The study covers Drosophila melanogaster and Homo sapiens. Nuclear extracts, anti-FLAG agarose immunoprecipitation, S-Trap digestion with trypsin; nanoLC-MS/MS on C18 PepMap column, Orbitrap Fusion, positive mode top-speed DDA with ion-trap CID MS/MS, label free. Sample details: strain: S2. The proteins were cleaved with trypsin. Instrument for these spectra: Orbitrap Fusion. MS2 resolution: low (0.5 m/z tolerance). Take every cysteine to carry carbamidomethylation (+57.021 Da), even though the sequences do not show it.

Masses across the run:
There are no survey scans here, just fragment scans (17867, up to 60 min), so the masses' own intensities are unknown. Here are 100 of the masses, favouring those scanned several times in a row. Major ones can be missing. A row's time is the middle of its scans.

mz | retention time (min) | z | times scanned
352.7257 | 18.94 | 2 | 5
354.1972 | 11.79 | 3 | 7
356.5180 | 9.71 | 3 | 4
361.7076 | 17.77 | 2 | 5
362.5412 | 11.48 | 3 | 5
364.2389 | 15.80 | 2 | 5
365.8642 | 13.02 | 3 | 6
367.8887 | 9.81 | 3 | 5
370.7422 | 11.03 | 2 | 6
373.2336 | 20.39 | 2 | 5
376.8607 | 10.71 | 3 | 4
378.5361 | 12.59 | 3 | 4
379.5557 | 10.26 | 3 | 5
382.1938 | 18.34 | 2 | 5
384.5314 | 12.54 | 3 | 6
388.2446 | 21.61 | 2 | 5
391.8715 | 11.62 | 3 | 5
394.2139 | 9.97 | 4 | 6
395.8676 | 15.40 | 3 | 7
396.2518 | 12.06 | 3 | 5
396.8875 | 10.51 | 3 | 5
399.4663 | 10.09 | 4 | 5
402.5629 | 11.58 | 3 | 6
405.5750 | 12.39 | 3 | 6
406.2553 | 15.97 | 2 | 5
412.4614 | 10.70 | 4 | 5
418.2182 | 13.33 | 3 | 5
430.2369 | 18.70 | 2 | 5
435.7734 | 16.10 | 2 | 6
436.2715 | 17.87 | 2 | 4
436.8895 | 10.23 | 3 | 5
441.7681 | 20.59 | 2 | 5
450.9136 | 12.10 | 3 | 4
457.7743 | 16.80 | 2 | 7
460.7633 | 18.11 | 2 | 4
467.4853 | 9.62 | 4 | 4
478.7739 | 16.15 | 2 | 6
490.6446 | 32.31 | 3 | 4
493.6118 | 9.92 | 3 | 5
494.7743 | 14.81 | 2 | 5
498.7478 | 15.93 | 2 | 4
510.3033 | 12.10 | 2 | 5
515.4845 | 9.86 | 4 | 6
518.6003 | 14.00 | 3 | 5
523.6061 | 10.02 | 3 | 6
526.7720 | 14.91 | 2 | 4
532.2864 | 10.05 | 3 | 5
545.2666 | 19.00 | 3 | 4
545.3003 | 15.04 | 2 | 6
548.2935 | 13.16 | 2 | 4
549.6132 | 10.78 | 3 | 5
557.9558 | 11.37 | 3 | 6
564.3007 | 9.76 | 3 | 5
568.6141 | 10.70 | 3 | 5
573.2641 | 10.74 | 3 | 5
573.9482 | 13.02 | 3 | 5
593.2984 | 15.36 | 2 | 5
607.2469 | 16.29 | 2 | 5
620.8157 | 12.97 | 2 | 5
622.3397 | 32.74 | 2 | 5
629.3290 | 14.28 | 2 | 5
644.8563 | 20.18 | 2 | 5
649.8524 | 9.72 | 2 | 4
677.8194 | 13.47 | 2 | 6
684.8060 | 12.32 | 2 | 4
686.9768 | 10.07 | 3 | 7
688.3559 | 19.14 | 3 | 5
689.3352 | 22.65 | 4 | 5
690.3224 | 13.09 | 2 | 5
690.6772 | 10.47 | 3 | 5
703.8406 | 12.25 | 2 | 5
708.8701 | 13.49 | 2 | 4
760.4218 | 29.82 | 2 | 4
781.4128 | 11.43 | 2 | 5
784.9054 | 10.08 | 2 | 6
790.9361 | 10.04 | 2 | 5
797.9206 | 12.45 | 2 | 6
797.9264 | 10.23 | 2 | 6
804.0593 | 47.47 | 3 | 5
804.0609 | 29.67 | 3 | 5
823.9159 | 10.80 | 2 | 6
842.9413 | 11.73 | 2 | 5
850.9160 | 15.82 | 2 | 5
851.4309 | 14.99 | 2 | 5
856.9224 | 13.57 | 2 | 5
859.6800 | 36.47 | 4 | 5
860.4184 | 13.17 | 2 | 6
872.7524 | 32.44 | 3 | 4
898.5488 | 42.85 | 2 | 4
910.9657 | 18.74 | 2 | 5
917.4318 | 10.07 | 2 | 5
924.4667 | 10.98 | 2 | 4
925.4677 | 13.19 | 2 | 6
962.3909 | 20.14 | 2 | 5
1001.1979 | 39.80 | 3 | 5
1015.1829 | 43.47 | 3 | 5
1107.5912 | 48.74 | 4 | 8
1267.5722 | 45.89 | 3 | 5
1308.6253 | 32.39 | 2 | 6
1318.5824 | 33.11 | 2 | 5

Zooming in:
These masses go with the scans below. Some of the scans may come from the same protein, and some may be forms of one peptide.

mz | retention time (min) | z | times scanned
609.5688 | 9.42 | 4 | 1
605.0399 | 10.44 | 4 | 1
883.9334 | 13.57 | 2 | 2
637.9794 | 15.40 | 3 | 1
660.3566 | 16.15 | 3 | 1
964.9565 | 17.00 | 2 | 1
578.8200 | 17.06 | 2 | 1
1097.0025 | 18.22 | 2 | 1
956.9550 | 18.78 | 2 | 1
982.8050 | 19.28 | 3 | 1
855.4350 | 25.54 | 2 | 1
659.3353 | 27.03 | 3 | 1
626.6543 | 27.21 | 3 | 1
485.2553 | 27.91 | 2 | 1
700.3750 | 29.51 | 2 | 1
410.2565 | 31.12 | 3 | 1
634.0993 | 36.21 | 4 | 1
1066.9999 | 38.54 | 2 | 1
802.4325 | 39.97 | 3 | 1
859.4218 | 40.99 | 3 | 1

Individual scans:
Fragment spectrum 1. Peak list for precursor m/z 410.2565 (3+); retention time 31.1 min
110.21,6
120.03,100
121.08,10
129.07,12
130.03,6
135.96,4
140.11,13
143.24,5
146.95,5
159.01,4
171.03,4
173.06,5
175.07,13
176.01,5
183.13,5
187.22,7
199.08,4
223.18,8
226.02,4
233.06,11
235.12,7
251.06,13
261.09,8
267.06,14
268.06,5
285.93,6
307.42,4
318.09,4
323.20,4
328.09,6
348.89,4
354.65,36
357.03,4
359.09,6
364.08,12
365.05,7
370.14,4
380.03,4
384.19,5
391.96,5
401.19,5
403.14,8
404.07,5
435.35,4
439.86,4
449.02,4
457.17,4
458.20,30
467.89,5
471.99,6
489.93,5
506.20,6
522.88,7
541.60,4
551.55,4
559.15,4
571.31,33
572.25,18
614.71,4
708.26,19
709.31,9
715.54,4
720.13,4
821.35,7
Call: FFLLHLGLLR
Conf.: 0.99
Next best: n/a
From: 5'-3' exoribonuclease 1 (pcm, E1JJR3)
Matched peaks: imm(F) 120.03, y1 175.07, a2 267.06, y6++ 354.65, y3-NH3 384.19, y3 401.19, y4 458.20, y8++ 467.89, y5 571.31, y6 708.26, y6 M+1 709.31, y7 821.35

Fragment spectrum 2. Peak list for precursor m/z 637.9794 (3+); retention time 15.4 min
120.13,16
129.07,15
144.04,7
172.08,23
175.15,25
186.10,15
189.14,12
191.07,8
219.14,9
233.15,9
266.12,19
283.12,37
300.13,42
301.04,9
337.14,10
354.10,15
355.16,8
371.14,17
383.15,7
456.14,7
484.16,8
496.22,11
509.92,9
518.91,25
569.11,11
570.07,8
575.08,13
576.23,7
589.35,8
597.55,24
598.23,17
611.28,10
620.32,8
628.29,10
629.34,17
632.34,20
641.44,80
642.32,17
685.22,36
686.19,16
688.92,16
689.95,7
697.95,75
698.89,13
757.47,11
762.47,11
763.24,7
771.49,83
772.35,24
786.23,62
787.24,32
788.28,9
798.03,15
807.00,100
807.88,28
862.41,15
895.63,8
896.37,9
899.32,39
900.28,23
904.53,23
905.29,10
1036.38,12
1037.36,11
Call: NGQAFLSGTHLTGGGAMHR
Conf.: 0.99
Next best: n/a
From: Ribosomal RNA-processing protein 42 (Rrp42, Q29QQ9)
Matched peaks: imm(F) 120.13, a2 144.04, b2 172.08, y1 175.15, b3-NH3 283.12, b3 300.13, b4-NH3 354.10, b4 371.14, y4-H2O 496.22, y10++ 518.91, y11++ 569.11, y12++ 598.23, y6-NH3 611.28, y6 628.29, y13++ 641.44, y7 685.22, y7 M+1 686.19, y14++ 697.95, y15++ 771.49, y8 786.23, y8 M+1 787.24, y16++ 807.00, y9 or y18++ 899.32, y10 1036.38

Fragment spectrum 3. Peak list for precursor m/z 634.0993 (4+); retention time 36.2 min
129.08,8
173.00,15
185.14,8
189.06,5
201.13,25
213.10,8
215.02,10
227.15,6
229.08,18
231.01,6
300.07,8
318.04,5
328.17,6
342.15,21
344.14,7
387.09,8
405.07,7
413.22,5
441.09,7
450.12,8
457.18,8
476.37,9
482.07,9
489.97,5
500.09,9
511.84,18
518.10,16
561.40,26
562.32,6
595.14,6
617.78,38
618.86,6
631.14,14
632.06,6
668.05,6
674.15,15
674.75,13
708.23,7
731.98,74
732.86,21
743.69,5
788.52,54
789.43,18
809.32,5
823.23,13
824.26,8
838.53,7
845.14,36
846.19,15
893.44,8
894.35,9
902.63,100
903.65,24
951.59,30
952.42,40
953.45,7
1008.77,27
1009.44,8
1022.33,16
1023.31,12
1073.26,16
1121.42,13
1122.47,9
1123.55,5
Call: ISSTELVDLLDLLVAKDEEFRK
Conf.: 0.99
Next best: n/a
From: Mediator of RNA polymerase II transcription subunit 4 (MED4, Q9VS38)
Matched peaks: a2 173.00, y3 450.12, y7++ 476.37, b5-H2O 500.09, y8++ 511.84, b5 518.10, y9++ 561.40, y10++ 617.78, b6 631.14, b6 M+1 632.06, y11++ 674.15, y5 708.23, y12++ 731.98, y13++ 788.52, y6 823.23, y6 M+1 824.26, y14++ or b8 845.14, y15-H2O++ 893.44, y15++ 902.63, y16++ 952.42, y17++ 1008.77, y8 1022.33, y8 M+1 1023.31, y18++ 1073.26, y9 1121.42, y9 M+1 1122.47

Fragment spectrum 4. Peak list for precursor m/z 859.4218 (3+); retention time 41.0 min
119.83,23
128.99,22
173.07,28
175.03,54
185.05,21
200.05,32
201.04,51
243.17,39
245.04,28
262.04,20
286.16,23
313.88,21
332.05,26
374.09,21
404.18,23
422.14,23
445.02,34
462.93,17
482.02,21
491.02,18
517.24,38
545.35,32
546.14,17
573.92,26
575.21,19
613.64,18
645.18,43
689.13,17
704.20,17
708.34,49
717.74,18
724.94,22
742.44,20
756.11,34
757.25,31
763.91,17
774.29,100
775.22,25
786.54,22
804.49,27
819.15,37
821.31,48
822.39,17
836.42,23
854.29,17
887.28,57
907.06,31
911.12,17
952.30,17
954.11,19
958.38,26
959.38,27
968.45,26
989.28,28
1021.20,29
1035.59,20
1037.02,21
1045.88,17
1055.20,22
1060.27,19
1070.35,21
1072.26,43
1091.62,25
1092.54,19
Call: AEMLEMLSIMQNLNALEQLNDR
Conf.: 0.99
Next best: n/a
From: RE57643p (CG3361, Q494L8)
Matched peaks: a2 173.07, y1 175.03, b2 201.04, b3 332.05, y3 404.18, b4 445.02, y4 517.24, y5 645.18, y6 774.29, y6 M+1 775.22, y14++ or b15-H2O++ 836.42, y7 887.28, y8 958.38, y9 1072.26

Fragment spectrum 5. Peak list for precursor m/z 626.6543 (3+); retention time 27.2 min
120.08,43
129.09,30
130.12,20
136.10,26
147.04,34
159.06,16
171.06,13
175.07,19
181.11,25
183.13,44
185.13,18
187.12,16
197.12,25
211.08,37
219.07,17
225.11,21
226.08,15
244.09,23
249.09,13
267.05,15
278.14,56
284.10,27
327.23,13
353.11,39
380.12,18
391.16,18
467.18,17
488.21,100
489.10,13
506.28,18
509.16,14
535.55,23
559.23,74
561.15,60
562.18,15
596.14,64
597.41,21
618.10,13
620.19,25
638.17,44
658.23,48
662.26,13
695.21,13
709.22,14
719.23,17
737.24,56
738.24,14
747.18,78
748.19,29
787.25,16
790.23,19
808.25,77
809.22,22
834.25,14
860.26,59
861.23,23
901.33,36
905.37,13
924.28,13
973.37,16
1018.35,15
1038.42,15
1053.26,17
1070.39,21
Call: EHIEEVAPLIGEPWMK
Conf.: 0.99
Next best: n/a
From: Hpr1 (Hpr1, Q9VNI8)
Matched peaks: y1-H2O 129.09, y1 147.04, imm(W) 159.06, b2-H2O 249.09, b2 267.05, y2 278.14, b3 380.12, b4 509.16, y9++ 535.55, y4 561.15, y4 M+1 562.18, b5-H2O 620.19, b5 638.17, a6 709.22, b6-H2O 719.23, b6 737.24, b6 M+1 738.24, y6 747.18, y6 M+1 748.19, b7-H2O 790.23, b7 808.25, b7 M+1 809.22, y7 860.26, y7 M+1 861.23, b8 905.37, y8 973.37, b9 1018.35, y9 1070.39

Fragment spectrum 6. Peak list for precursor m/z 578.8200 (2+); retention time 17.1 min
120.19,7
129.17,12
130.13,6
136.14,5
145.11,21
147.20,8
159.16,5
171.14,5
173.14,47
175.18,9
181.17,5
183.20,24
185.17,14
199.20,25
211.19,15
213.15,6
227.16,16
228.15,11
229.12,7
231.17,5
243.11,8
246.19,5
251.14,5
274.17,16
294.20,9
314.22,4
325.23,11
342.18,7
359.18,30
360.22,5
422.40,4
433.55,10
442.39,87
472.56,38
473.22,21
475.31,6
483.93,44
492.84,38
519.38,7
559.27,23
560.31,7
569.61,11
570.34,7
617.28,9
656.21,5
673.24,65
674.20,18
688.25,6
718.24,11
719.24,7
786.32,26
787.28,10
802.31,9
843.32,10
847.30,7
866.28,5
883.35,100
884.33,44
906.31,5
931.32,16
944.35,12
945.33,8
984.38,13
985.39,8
Call: TATPLNSLPSR
Conf.: 0.99
Next best: n/a
From: Coilin (coil, A1Z7A8)
Matched peaks: a2 145.11, b2 173.14, y1 175.18, a3 246.19, b3 274.17, y3-NH3 342.18, y3 359.18, y3 M+1 360.22, y8++ 442.39, y9-H2O++ or b5 483.93, y9++ 492.84, y5 559.27, y5 M+1 560.31, prec-H2O++ 569.61, y6-NH3 656.21, y6 673.24, y6 M+1 674.20, y7 786.32, y7 M+1 787.28, y8-NH3 866.28, y8 883.35, y8 M+1 884.33, y9 984.38, y9 M+1 985.39

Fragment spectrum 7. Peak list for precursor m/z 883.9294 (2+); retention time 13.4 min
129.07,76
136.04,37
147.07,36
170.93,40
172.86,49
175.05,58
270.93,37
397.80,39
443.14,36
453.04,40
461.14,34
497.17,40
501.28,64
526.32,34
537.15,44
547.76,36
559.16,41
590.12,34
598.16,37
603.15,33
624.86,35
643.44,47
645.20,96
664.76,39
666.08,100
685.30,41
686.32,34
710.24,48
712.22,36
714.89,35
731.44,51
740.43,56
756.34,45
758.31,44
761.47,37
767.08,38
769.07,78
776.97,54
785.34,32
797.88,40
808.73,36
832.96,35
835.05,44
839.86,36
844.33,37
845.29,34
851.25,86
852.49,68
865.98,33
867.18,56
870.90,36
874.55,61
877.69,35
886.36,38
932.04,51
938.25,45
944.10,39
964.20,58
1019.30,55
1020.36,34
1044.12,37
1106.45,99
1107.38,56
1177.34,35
Call: SISSNTASSSSLGSPTQR
Conf.: 0.99
Next best: n/a
From: LIM domain-containing protein jub (jub, Q9VY77)
Matched peaks: y1 175.05, y4 501.28, b6 590.12, y6 645.20, y15++ 740.43, y7 758.31, y10 1019.30, y10 M+1 1020.36, y11 1106.45, y11 M+1 1107.38, y12 1177.34

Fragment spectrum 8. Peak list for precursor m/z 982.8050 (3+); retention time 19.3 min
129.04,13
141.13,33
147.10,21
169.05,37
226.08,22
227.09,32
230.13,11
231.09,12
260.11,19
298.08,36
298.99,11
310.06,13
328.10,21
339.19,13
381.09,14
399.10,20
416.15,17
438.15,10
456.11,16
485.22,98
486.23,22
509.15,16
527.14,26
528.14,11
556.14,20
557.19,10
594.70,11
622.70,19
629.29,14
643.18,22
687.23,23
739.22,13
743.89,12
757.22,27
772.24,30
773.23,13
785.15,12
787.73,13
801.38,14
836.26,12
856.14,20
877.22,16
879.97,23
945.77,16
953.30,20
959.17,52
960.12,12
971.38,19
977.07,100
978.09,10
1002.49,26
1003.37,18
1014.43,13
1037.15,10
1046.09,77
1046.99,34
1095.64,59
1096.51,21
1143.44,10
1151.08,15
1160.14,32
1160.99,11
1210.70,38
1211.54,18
Call: APETQTEVSNMSANIETENKESAPQIK
Conf.: 0.99
Next best: n/a
From: Coilin (coil, A1Z7A8)
Matched peaks: y1-H2O 129.04, a2 141.13, y1 147.10, b2 169.05, y2 260.11, b3 298.08, b4-H2O 381.09, b4 399.10, y4 485.22, y4 M+1 486.23, b5-H2O 509.15, b5 527.14, b5 M+1 528.14, y5 556.14, y11++ 622.70, y6 643.18, y12++ 687.23, b7-H2O 739.22, y13++ 743.89, b7 757.22, y7 772.24, y7 M+1 773.23, b15++ 787.73, y15++ 836.26, y16++ 879.97, y26+++ 959.17, prec-H2O+++ 977.07, y18++ 1002.49, y9 1014.43, y19++ 1046.09, y20++ 1095.64, y10 or b21-H2O++ 1143.44, y21-H2O++ 1151.08, y21++ 1160.14, y22++ 1210.70

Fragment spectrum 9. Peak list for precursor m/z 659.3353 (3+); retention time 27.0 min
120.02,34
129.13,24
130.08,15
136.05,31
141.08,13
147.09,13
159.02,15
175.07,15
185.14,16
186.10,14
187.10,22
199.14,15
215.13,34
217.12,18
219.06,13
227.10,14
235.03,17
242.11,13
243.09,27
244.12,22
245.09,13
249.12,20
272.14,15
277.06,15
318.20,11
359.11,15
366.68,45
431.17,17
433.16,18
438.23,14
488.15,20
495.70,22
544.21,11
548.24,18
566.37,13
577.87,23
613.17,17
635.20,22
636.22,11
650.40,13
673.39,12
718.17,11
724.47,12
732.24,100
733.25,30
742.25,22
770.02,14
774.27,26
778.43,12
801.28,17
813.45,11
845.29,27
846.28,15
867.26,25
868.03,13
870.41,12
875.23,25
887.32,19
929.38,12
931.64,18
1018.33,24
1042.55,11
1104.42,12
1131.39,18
Call: IEAEFHQYILPFESPR
Conf.: 0.99
Next best: n/a
From: 3'-5' exonuclease Snipper (Snp, Q95RQ4)
Matched peaks: imm(F) 120.02, imm(Y) 136.05, y1 175.07, a2 215.13, b2 243.09, y2 272.14, y5++ 318.20, y3 359.11, y6++ 366.68, y4 488.15, b9++ 566.37, y5 635.20, y5 M+1 636.22, y6 732.24, y6 M+1 733.25, y7 845.29, y7 M+1 846.28, y14++ 867.26, b8 1018.33, y9-NH3 1104.42, b9 1131.39

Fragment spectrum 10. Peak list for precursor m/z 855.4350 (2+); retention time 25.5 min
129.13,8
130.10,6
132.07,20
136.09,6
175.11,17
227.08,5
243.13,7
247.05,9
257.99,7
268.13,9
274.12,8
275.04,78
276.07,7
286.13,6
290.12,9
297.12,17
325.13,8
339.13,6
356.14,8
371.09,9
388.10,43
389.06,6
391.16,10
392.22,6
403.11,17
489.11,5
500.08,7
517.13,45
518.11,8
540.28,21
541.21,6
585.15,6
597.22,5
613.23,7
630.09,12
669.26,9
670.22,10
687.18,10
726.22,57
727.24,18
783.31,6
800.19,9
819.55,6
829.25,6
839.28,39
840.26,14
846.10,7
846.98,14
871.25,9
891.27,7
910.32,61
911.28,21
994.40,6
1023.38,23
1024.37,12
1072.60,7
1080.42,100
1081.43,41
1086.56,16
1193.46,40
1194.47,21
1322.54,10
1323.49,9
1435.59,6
Call: NCLELGLAIGEHLDR
Conf.: 0.99
Next best: n/a
From: Ribosomal RNA-processing protein 42 (Rrp42, Q29QQ9)
Matched peaks: y1 175.11, a2 247.05, b2-NH3 257.99, b2 275.04, y2 290.12, b3-NH3 371.09, b3 388.10, b3 M+1 389.06, y3 403.11, a4 489.11, b4-NH3 500.08, b4 517.13, b4 M+1 518.11, y4 540.28, y4 M+1 541.21, y11++ 597.22, b5-NH3 613.23, b5 630.09, y5 or b6-H2O 669.26, b6-NH3 670.22, b6 687.18, y6 726.22, y6 M+1 727.24, b7-NH3 783.31, b7 800.19, y7 839.28, y7 M+1 840.26, b8 871.25, y8 910.32, y8 M+1 911.28, y9 1023.38, y10 1080.42, y10 M+1 1081.43, y11 1193.46, y11 M+1 1194.47, y12 1322.54, y12 M+1 1323.49, y13 1435.59

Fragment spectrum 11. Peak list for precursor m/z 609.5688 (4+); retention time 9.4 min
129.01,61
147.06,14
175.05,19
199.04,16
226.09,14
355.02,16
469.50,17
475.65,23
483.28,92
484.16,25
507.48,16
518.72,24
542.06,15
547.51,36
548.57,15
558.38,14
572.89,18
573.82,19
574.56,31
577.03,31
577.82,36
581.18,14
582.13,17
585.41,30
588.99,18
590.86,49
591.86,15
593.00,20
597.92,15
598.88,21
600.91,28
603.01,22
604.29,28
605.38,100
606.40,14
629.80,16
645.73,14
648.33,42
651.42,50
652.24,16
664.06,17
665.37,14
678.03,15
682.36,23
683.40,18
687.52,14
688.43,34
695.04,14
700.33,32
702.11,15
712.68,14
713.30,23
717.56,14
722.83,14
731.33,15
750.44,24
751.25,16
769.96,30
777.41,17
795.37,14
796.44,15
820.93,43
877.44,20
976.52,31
Call: KPEEPTLSEEDSKPTPNKRPR
Conf.: 0.99
Next best: n/a
From: Hpr1 (Hpr1, Q9VNI8)
Matched peaks: y1 175.05, b2 226.09, b3 355.02, y8++ 483.28, y9++ 547.51, b5 581.18, y15+++ 585.41, y10++ 590.86, prec-H2O++++ 605.38, y11++ 648.33, y17+++ 651.42, b6-NH3 665.37, b6 682.36, y12++ 713.30, y6-NH3 750.44, y20+++ 769.96, y13++ or b7-H2O 777.41, b7 795.37, y14++ 820.93, y15++ 877.44, y17++ 976.52

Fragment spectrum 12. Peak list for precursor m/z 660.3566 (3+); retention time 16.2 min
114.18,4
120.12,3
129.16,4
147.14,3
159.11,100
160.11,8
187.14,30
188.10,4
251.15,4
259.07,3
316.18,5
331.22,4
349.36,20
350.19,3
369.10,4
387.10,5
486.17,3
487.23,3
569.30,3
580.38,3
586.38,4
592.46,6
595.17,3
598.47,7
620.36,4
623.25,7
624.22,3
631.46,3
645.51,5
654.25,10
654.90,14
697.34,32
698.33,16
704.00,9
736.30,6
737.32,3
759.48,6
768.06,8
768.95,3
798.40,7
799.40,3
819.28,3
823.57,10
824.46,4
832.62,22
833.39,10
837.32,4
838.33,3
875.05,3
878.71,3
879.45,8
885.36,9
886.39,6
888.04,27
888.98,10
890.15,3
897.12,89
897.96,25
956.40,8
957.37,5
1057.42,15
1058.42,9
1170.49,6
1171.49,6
Call: SVEEQVHLTASTPLRPSK
Conf.: 0.99
Next best: n/a
From: Coilin (coil, A1Z7A8)
Matched peaks: y1 147.14, a2 159.11, b2 187.14, b3 316.18, y3 331.22, y6++ 349.36, y4 487.23, y6 697.34, y6 M+1 698.33, y13++ 704.00, y14++ 768.06, y7 798.40, y7 M+1 799.40, y15-H2O++ 823.57, y15++ 832.62, y8 885.36, y8 M+1 886.39, y16-H2O++ 888.04, y16++ 897.12, y9 956.40, y9 M+1 957.37, y10 1057.42, y10 M+1 1058.42, y11 1170.49

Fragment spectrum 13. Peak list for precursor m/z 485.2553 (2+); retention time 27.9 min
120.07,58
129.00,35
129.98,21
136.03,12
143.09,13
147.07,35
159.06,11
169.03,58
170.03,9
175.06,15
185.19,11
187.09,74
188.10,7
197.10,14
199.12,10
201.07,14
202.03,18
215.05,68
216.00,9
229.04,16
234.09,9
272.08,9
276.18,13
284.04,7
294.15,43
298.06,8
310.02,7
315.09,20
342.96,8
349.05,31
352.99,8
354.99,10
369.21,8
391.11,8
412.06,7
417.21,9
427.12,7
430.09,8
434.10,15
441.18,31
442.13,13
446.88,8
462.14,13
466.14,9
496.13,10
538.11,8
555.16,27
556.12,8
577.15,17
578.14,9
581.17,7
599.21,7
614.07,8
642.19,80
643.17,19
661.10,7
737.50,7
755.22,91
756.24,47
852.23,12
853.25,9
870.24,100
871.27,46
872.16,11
Call: VDLSNFFK
Conf.: 0.99
Next best: n/a
From: Coilin (coil, A1Z7A8)
Matched peaks: imm(F) 120.07, y1-H2O 129.00, y1 147.07, a2 187.09, b2-H2O 197.10, b2 215.05, y2-H2O 276.18, y2 294.15, b3-H2O 310.02, y6-H2O++ 369.21, y3 441.18, y4-NH3 538.11, y4 555.16, y4 M+1 556.12, y5 642.19, y5 M+1 643.17, y6 755.22, y6 M+1 756.24, y7 870.24, y7 M+1 871.27

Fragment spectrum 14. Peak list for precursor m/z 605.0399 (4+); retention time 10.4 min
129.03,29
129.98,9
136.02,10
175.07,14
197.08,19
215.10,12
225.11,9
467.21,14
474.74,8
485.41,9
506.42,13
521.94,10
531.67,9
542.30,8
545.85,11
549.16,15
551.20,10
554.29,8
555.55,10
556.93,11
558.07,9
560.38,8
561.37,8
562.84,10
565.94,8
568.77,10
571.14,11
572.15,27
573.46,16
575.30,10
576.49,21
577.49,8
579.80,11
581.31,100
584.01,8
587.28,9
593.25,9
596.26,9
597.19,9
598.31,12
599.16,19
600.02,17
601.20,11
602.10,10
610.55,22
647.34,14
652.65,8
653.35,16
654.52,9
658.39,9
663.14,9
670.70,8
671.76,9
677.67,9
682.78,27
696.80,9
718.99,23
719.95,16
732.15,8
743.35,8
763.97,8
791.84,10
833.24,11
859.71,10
Call: ELEAQQHQQQVQHEQMQAAR
Conf.: 0.99
Next best: n/a
From: Enhancer of polycomb-like protein (E(Pc), A0A0B4KFP2)
Matched peaks: y1 175.07, a2 215.10, b5 571.14, y10++ 599.16, y7 833.24

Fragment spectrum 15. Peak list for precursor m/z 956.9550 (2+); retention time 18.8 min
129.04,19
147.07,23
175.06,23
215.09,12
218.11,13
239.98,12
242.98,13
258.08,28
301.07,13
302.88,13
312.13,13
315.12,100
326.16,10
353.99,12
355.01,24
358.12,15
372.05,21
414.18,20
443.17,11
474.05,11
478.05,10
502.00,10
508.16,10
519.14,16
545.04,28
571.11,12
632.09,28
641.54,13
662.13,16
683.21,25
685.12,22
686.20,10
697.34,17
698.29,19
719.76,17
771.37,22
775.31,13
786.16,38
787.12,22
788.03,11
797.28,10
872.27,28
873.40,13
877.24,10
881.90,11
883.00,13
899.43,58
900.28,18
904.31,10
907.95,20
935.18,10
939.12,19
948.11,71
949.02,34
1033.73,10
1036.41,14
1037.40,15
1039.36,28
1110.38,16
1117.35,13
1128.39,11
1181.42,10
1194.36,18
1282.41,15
Compared with scan 2, this peptide measures about 0.98 Da heavier. Recurring here: scan 2's y1, y7, y8, y10 and y15++.
Call: N[Deamidated]GQAFLSGTHLTGGGAMHR
Conf.: 0.90
Next best: n/a
From: Ribosomal RNA-processing protein 42 (Rrp42, Q29QQ9)
Matched peaks: y1 175.06, b3 301.07, y2 312.13, b4-H2O 353.99, b4-NH3 355.01, b4 372.05, y3 443.17, b5-NH3 502.00, b5 519.14, y5 571.11, b6 632.09, y7 685.12, y7 M+1 686.20, y15++ 771.37, y8 786.16, y8 M+1 787.12, b9 877.24, y18++ or y9 899.43, prec-H2O++ 948.11, y10 1036.41, b11-NH3 1110.38, y12 1194.36

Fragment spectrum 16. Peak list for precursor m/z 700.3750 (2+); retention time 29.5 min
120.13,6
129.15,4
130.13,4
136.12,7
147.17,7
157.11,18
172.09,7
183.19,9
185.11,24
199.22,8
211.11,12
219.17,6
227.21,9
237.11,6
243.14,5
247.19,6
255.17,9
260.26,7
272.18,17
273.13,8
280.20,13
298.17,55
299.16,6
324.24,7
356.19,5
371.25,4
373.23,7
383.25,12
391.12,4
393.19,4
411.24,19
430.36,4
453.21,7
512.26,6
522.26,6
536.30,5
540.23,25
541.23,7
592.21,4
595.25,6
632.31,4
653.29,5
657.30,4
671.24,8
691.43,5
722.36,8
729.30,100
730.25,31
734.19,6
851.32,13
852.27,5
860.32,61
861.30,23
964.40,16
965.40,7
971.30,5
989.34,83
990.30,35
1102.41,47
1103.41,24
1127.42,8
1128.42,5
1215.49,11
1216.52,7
Call: SPLLEMPFNVPR
Conf.: 0.99
Next best: n/a
From: Coilin (coil, A1Z7A8)
Matched peaks: imm(F) 120.13, a2 or y1-H2O 157.11, b2 185.11, y2-NH3 255.17, y2 272.18, b3-H2O 280.20, b3 298.17, y3 371.25, a4 383.25, b4-H2O 393.19, b4 411.24, a5 512.26, b5-H2O 522.26, b5 540.23, b5 M+1 541.23, y5 632.31, b6-H2O 653.29, b6 671.24, prec-H2O++ 691.43, y6 729.30, y6 M+1 730.25, y7 860.32, y7 M+1 861.30, y8-H2O 971.30, y8 989.34, y8 M+1 990.30, y9 1102.41, y9 M+1 1103.41, y10 1215.49, y10 M+1 1216.52

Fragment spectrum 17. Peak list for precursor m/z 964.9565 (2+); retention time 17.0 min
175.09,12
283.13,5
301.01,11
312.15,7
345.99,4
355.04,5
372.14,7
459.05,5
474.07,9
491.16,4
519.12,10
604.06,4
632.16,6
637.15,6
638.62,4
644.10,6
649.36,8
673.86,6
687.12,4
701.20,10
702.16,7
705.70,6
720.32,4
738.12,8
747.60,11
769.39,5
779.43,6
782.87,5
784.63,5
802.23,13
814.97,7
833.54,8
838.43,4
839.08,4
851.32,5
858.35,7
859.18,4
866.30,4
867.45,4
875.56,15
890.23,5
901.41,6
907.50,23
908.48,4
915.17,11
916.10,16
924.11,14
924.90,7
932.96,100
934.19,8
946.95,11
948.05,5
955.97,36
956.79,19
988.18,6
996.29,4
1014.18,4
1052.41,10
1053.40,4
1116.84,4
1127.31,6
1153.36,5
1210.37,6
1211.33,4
Compared with scan 15, this peptide measures about 16.00 Da heavier. The peaks in common include scan 15's b3, b4, b5, b6, y1 and y2. Moved by the same mass, divided by the ion's charge: that scan's y3 to 459.05, y8 to 802.23, y10 to 1052.41, y15++ to 779.43.
Call: N[Deamidated]GQAFLSGTHLTGGGAM[Oxidation]HR
Conf.: 0.98
Next best: n/a
From: Ribosomal RNA-processing protein 42 (Rrp42, Q29QQ9)
Matched peaks: y1 175.09, b3-H2O 283.13, b3 301.01, y2 312.15, b4-NH3 355.04, b4 372.14, y3 459.05, a5 491.16, b5 519.12, b6 632.16, y6 644.10, y13++ 649.36, y7 or b7-H2O 701.20, y15++ 779.43, y8 802.23, y16++ 814.97, y18++ 907.50, y9 915.17, prec-H2O++ 955.97, b10-H2O 996.29, y10 1052.41, y10 M+1 1053.40, y11 1153.36

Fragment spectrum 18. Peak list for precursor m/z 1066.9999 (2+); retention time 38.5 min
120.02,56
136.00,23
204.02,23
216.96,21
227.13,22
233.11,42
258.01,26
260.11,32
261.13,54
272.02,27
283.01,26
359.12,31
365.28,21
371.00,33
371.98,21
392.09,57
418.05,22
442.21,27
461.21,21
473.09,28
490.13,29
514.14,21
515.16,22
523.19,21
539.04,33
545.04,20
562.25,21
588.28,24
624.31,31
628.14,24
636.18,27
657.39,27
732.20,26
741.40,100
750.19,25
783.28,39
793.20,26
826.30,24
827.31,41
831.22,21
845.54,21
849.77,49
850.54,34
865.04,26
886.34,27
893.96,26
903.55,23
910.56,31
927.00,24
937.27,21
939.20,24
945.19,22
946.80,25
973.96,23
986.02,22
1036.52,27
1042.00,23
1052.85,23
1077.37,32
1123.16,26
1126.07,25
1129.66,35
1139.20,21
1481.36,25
Call: IFFDEPCFDTELEMVLK
Conf.: 0.99
Next best: n/a
From: Rho GTPase activating protein at 16F, isoform E (RhoGAP16F, X2JCF3)
Matched peaks: imm(F) 120.02, a2 233.11, y2 260.11, b2 261.13, y3 359.12, y4 490.13, b4 523.19, y9++ 539.04, y6 732.20, y12++ 741.40, y9 1077.37, y12 1481.36

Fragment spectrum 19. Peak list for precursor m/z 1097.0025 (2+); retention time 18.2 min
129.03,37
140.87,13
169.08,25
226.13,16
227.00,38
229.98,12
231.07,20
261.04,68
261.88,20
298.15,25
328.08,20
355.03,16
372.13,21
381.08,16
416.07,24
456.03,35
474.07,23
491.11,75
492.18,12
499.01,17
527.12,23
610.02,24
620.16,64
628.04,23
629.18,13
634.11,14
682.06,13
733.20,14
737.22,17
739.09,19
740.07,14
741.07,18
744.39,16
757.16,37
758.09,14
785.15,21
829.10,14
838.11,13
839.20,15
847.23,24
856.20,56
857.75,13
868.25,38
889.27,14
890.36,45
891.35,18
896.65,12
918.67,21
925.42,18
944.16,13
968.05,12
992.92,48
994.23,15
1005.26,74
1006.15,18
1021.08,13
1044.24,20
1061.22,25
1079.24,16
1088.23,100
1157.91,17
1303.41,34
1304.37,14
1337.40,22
Against scan 8, the neutral mass is about 753.40 Da lighter. The peaks in common include scan 8's b2, b5 and b7. Shifted by that mass: that scan's y9 to 261.04 (y2 here).
Call: APETQTEVSNMSANIETENK
Conf.: 0.99
Next best: n/a
From: Coilin (coil, A1Z7A8)
Matched peaks: y1-H2O 129.03, a2 140.87, b2 169.08, y2 261.04, y3-H2O 372.13, b4-H2O 381.08, y4-NH3 474.07, y4 491.11, y4 M+1 492.18, a5 499.01, b5 527.12, y5 620.16, b6 628.04, y6 733.20, b7-H2O 739.09, b7 757.16, b7 M+1 758.09, b8-NH3 839.20, y7 847.23, b8 856.20, y9 1005.26, y9 M+1 1006.15, prec-H2O++ 1088.23, y12 1337.40

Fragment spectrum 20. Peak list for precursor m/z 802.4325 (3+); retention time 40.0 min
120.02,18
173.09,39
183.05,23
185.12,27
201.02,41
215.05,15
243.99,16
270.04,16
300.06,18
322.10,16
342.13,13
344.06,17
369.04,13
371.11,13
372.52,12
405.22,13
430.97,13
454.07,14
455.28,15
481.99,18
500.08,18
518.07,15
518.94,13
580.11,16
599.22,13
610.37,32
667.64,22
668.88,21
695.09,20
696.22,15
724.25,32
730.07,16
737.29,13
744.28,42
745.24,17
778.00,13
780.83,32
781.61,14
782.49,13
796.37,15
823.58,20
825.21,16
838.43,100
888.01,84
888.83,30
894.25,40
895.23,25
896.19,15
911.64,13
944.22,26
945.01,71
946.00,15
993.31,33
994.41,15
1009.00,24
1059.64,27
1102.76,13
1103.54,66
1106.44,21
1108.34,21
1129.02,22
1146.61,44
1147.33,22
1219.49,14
Relative to scan 3, the neutral mass is about 128.09 Da lighter. The peaks in common include that scan's b5. Moved by the same mass: scan 3's y3 to 322.10 (y2 here), y5 to 580.11 (y4 here), y6 to 695.09 (y5 here), y8 to 894.25 (y7 here), y9 to 993.31 (y8 here).
Call: ISSTELVDLLDLLVAKDEEFR
Conf.: 0.99
Next best: n/a
From: Mediator of RNA polymerase II transcription subunit 4 (MED4, Q9VS38)
Matched peaks: imm(F) 120.02, a2 173.09, b2-H2O 183.05, b2 201.02, b3-H2O 270.04, y2 322.10, b4-H2O 371.11, b5-H2O 500.08, b5 518.07, y4 580.11, y10++ 610.37, y11++ 667.64, y5 695.09, y12++ 724.25, y13++ 780.83, prec-H2O+++ 796.37, y14++ 838.43, y15++ 888.01, y7 894.25, y7 M+1 895.23, y16++ 945.01, y8 993.31, y8 M+1 994.41, y17++ 1009.00, y18++ 1059.64, y19++ 1103.54, y9 1106.44, y20++ 1146.61, y10 1219.49

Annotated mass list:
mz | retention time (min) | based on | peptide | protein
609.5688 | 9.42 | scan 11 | KPEEPTLSEEDSKPTPNKRPR | Hpr1
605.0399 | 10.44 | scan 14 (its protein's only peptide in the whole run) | ELEAQQHQQQVQHEQMQAAR | E(Pc) (rests on one peptide)
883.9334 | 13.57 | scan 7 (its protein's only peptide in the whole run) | SISSNTASSSSLGSPTQR | jub (rests on one peptide)
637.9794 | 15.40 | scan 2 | NGQAFLSGTHLTGGGAMHR | Rrp42
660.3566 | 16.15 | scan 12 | SVEEQVHLTASTPLRPSK | coil
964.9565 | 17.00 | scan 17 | N[Deamidated]GQAFLSGTHLTGGGAM[Oxidation]HR | Rrp42
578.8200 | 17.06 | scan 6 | TATPLNSLPSR | coil
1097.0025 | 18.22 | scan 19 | APETQTEVSNMSANIETENK | coil
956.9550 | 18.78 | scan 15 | N[Deamidated]GQAFLSGTHLTGGGAMHR | Rrp42
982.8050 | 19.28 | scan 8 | APETQTEVSNMSANIETENKESAPQIK | coil
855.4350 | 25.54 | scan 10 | NCLELGLAIGEHLDR | Rrp42
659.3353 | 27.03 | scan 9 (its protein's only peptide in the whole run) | IEAEFHQYILPFESPR | Snp (rests on one peptide)
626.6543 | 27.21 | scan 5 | EHIEEVAPLIGEPWMK | Hpr1
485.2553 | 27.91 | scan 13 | VDLSNFFK | coil
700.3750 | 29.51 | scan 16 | SPLLEMPFNVPR | coil
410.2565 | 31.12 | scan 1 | FFLLHLGLLR | pcm
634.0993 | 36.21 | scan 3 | ISSTELVDLLDLLVAKDEEFRK | MED4
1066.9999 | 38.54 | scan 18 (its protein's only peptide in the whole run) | IFFDEPCFDTELEMVLK | RhoGAP16F (rests on one peptide)
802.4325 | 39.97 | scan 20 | ISSTELVDLLDLLVAKDEEFR | MED4
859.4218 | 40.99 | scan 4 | AEMLEMLSIMQNLNALEQLNDR | RE57643p (Q494L8)

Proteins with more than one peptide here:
- Scans 2, 10, 15 and 17: 2 peptides of Ribosomal RNA-processing protein 42 (Rrp42, Q29QQ9). These scans cover residues 234-252 and 257-271 of its 296 residues.
- Scans 3 and 20: 2 peptides of Mediator of RNA polymerase II transcription subunit 4 (MED4, Q9VS38). These scans cover residues 33-54 of its 258 residues.
- Scans 5 and 11: 2 peptides of Hpr1 (Hpr1, Q9VNI8). These scans cover residues 411-431 and 607-622 of its 701 residues.
- Scans 6, 8, 12, 13, 16 and 19: 6 peptides of Coilin (coil, A1Z7A8). These scans cover residues 8-15, 102-119, 166-192, 300-311 and 536-546 of its 634 residues.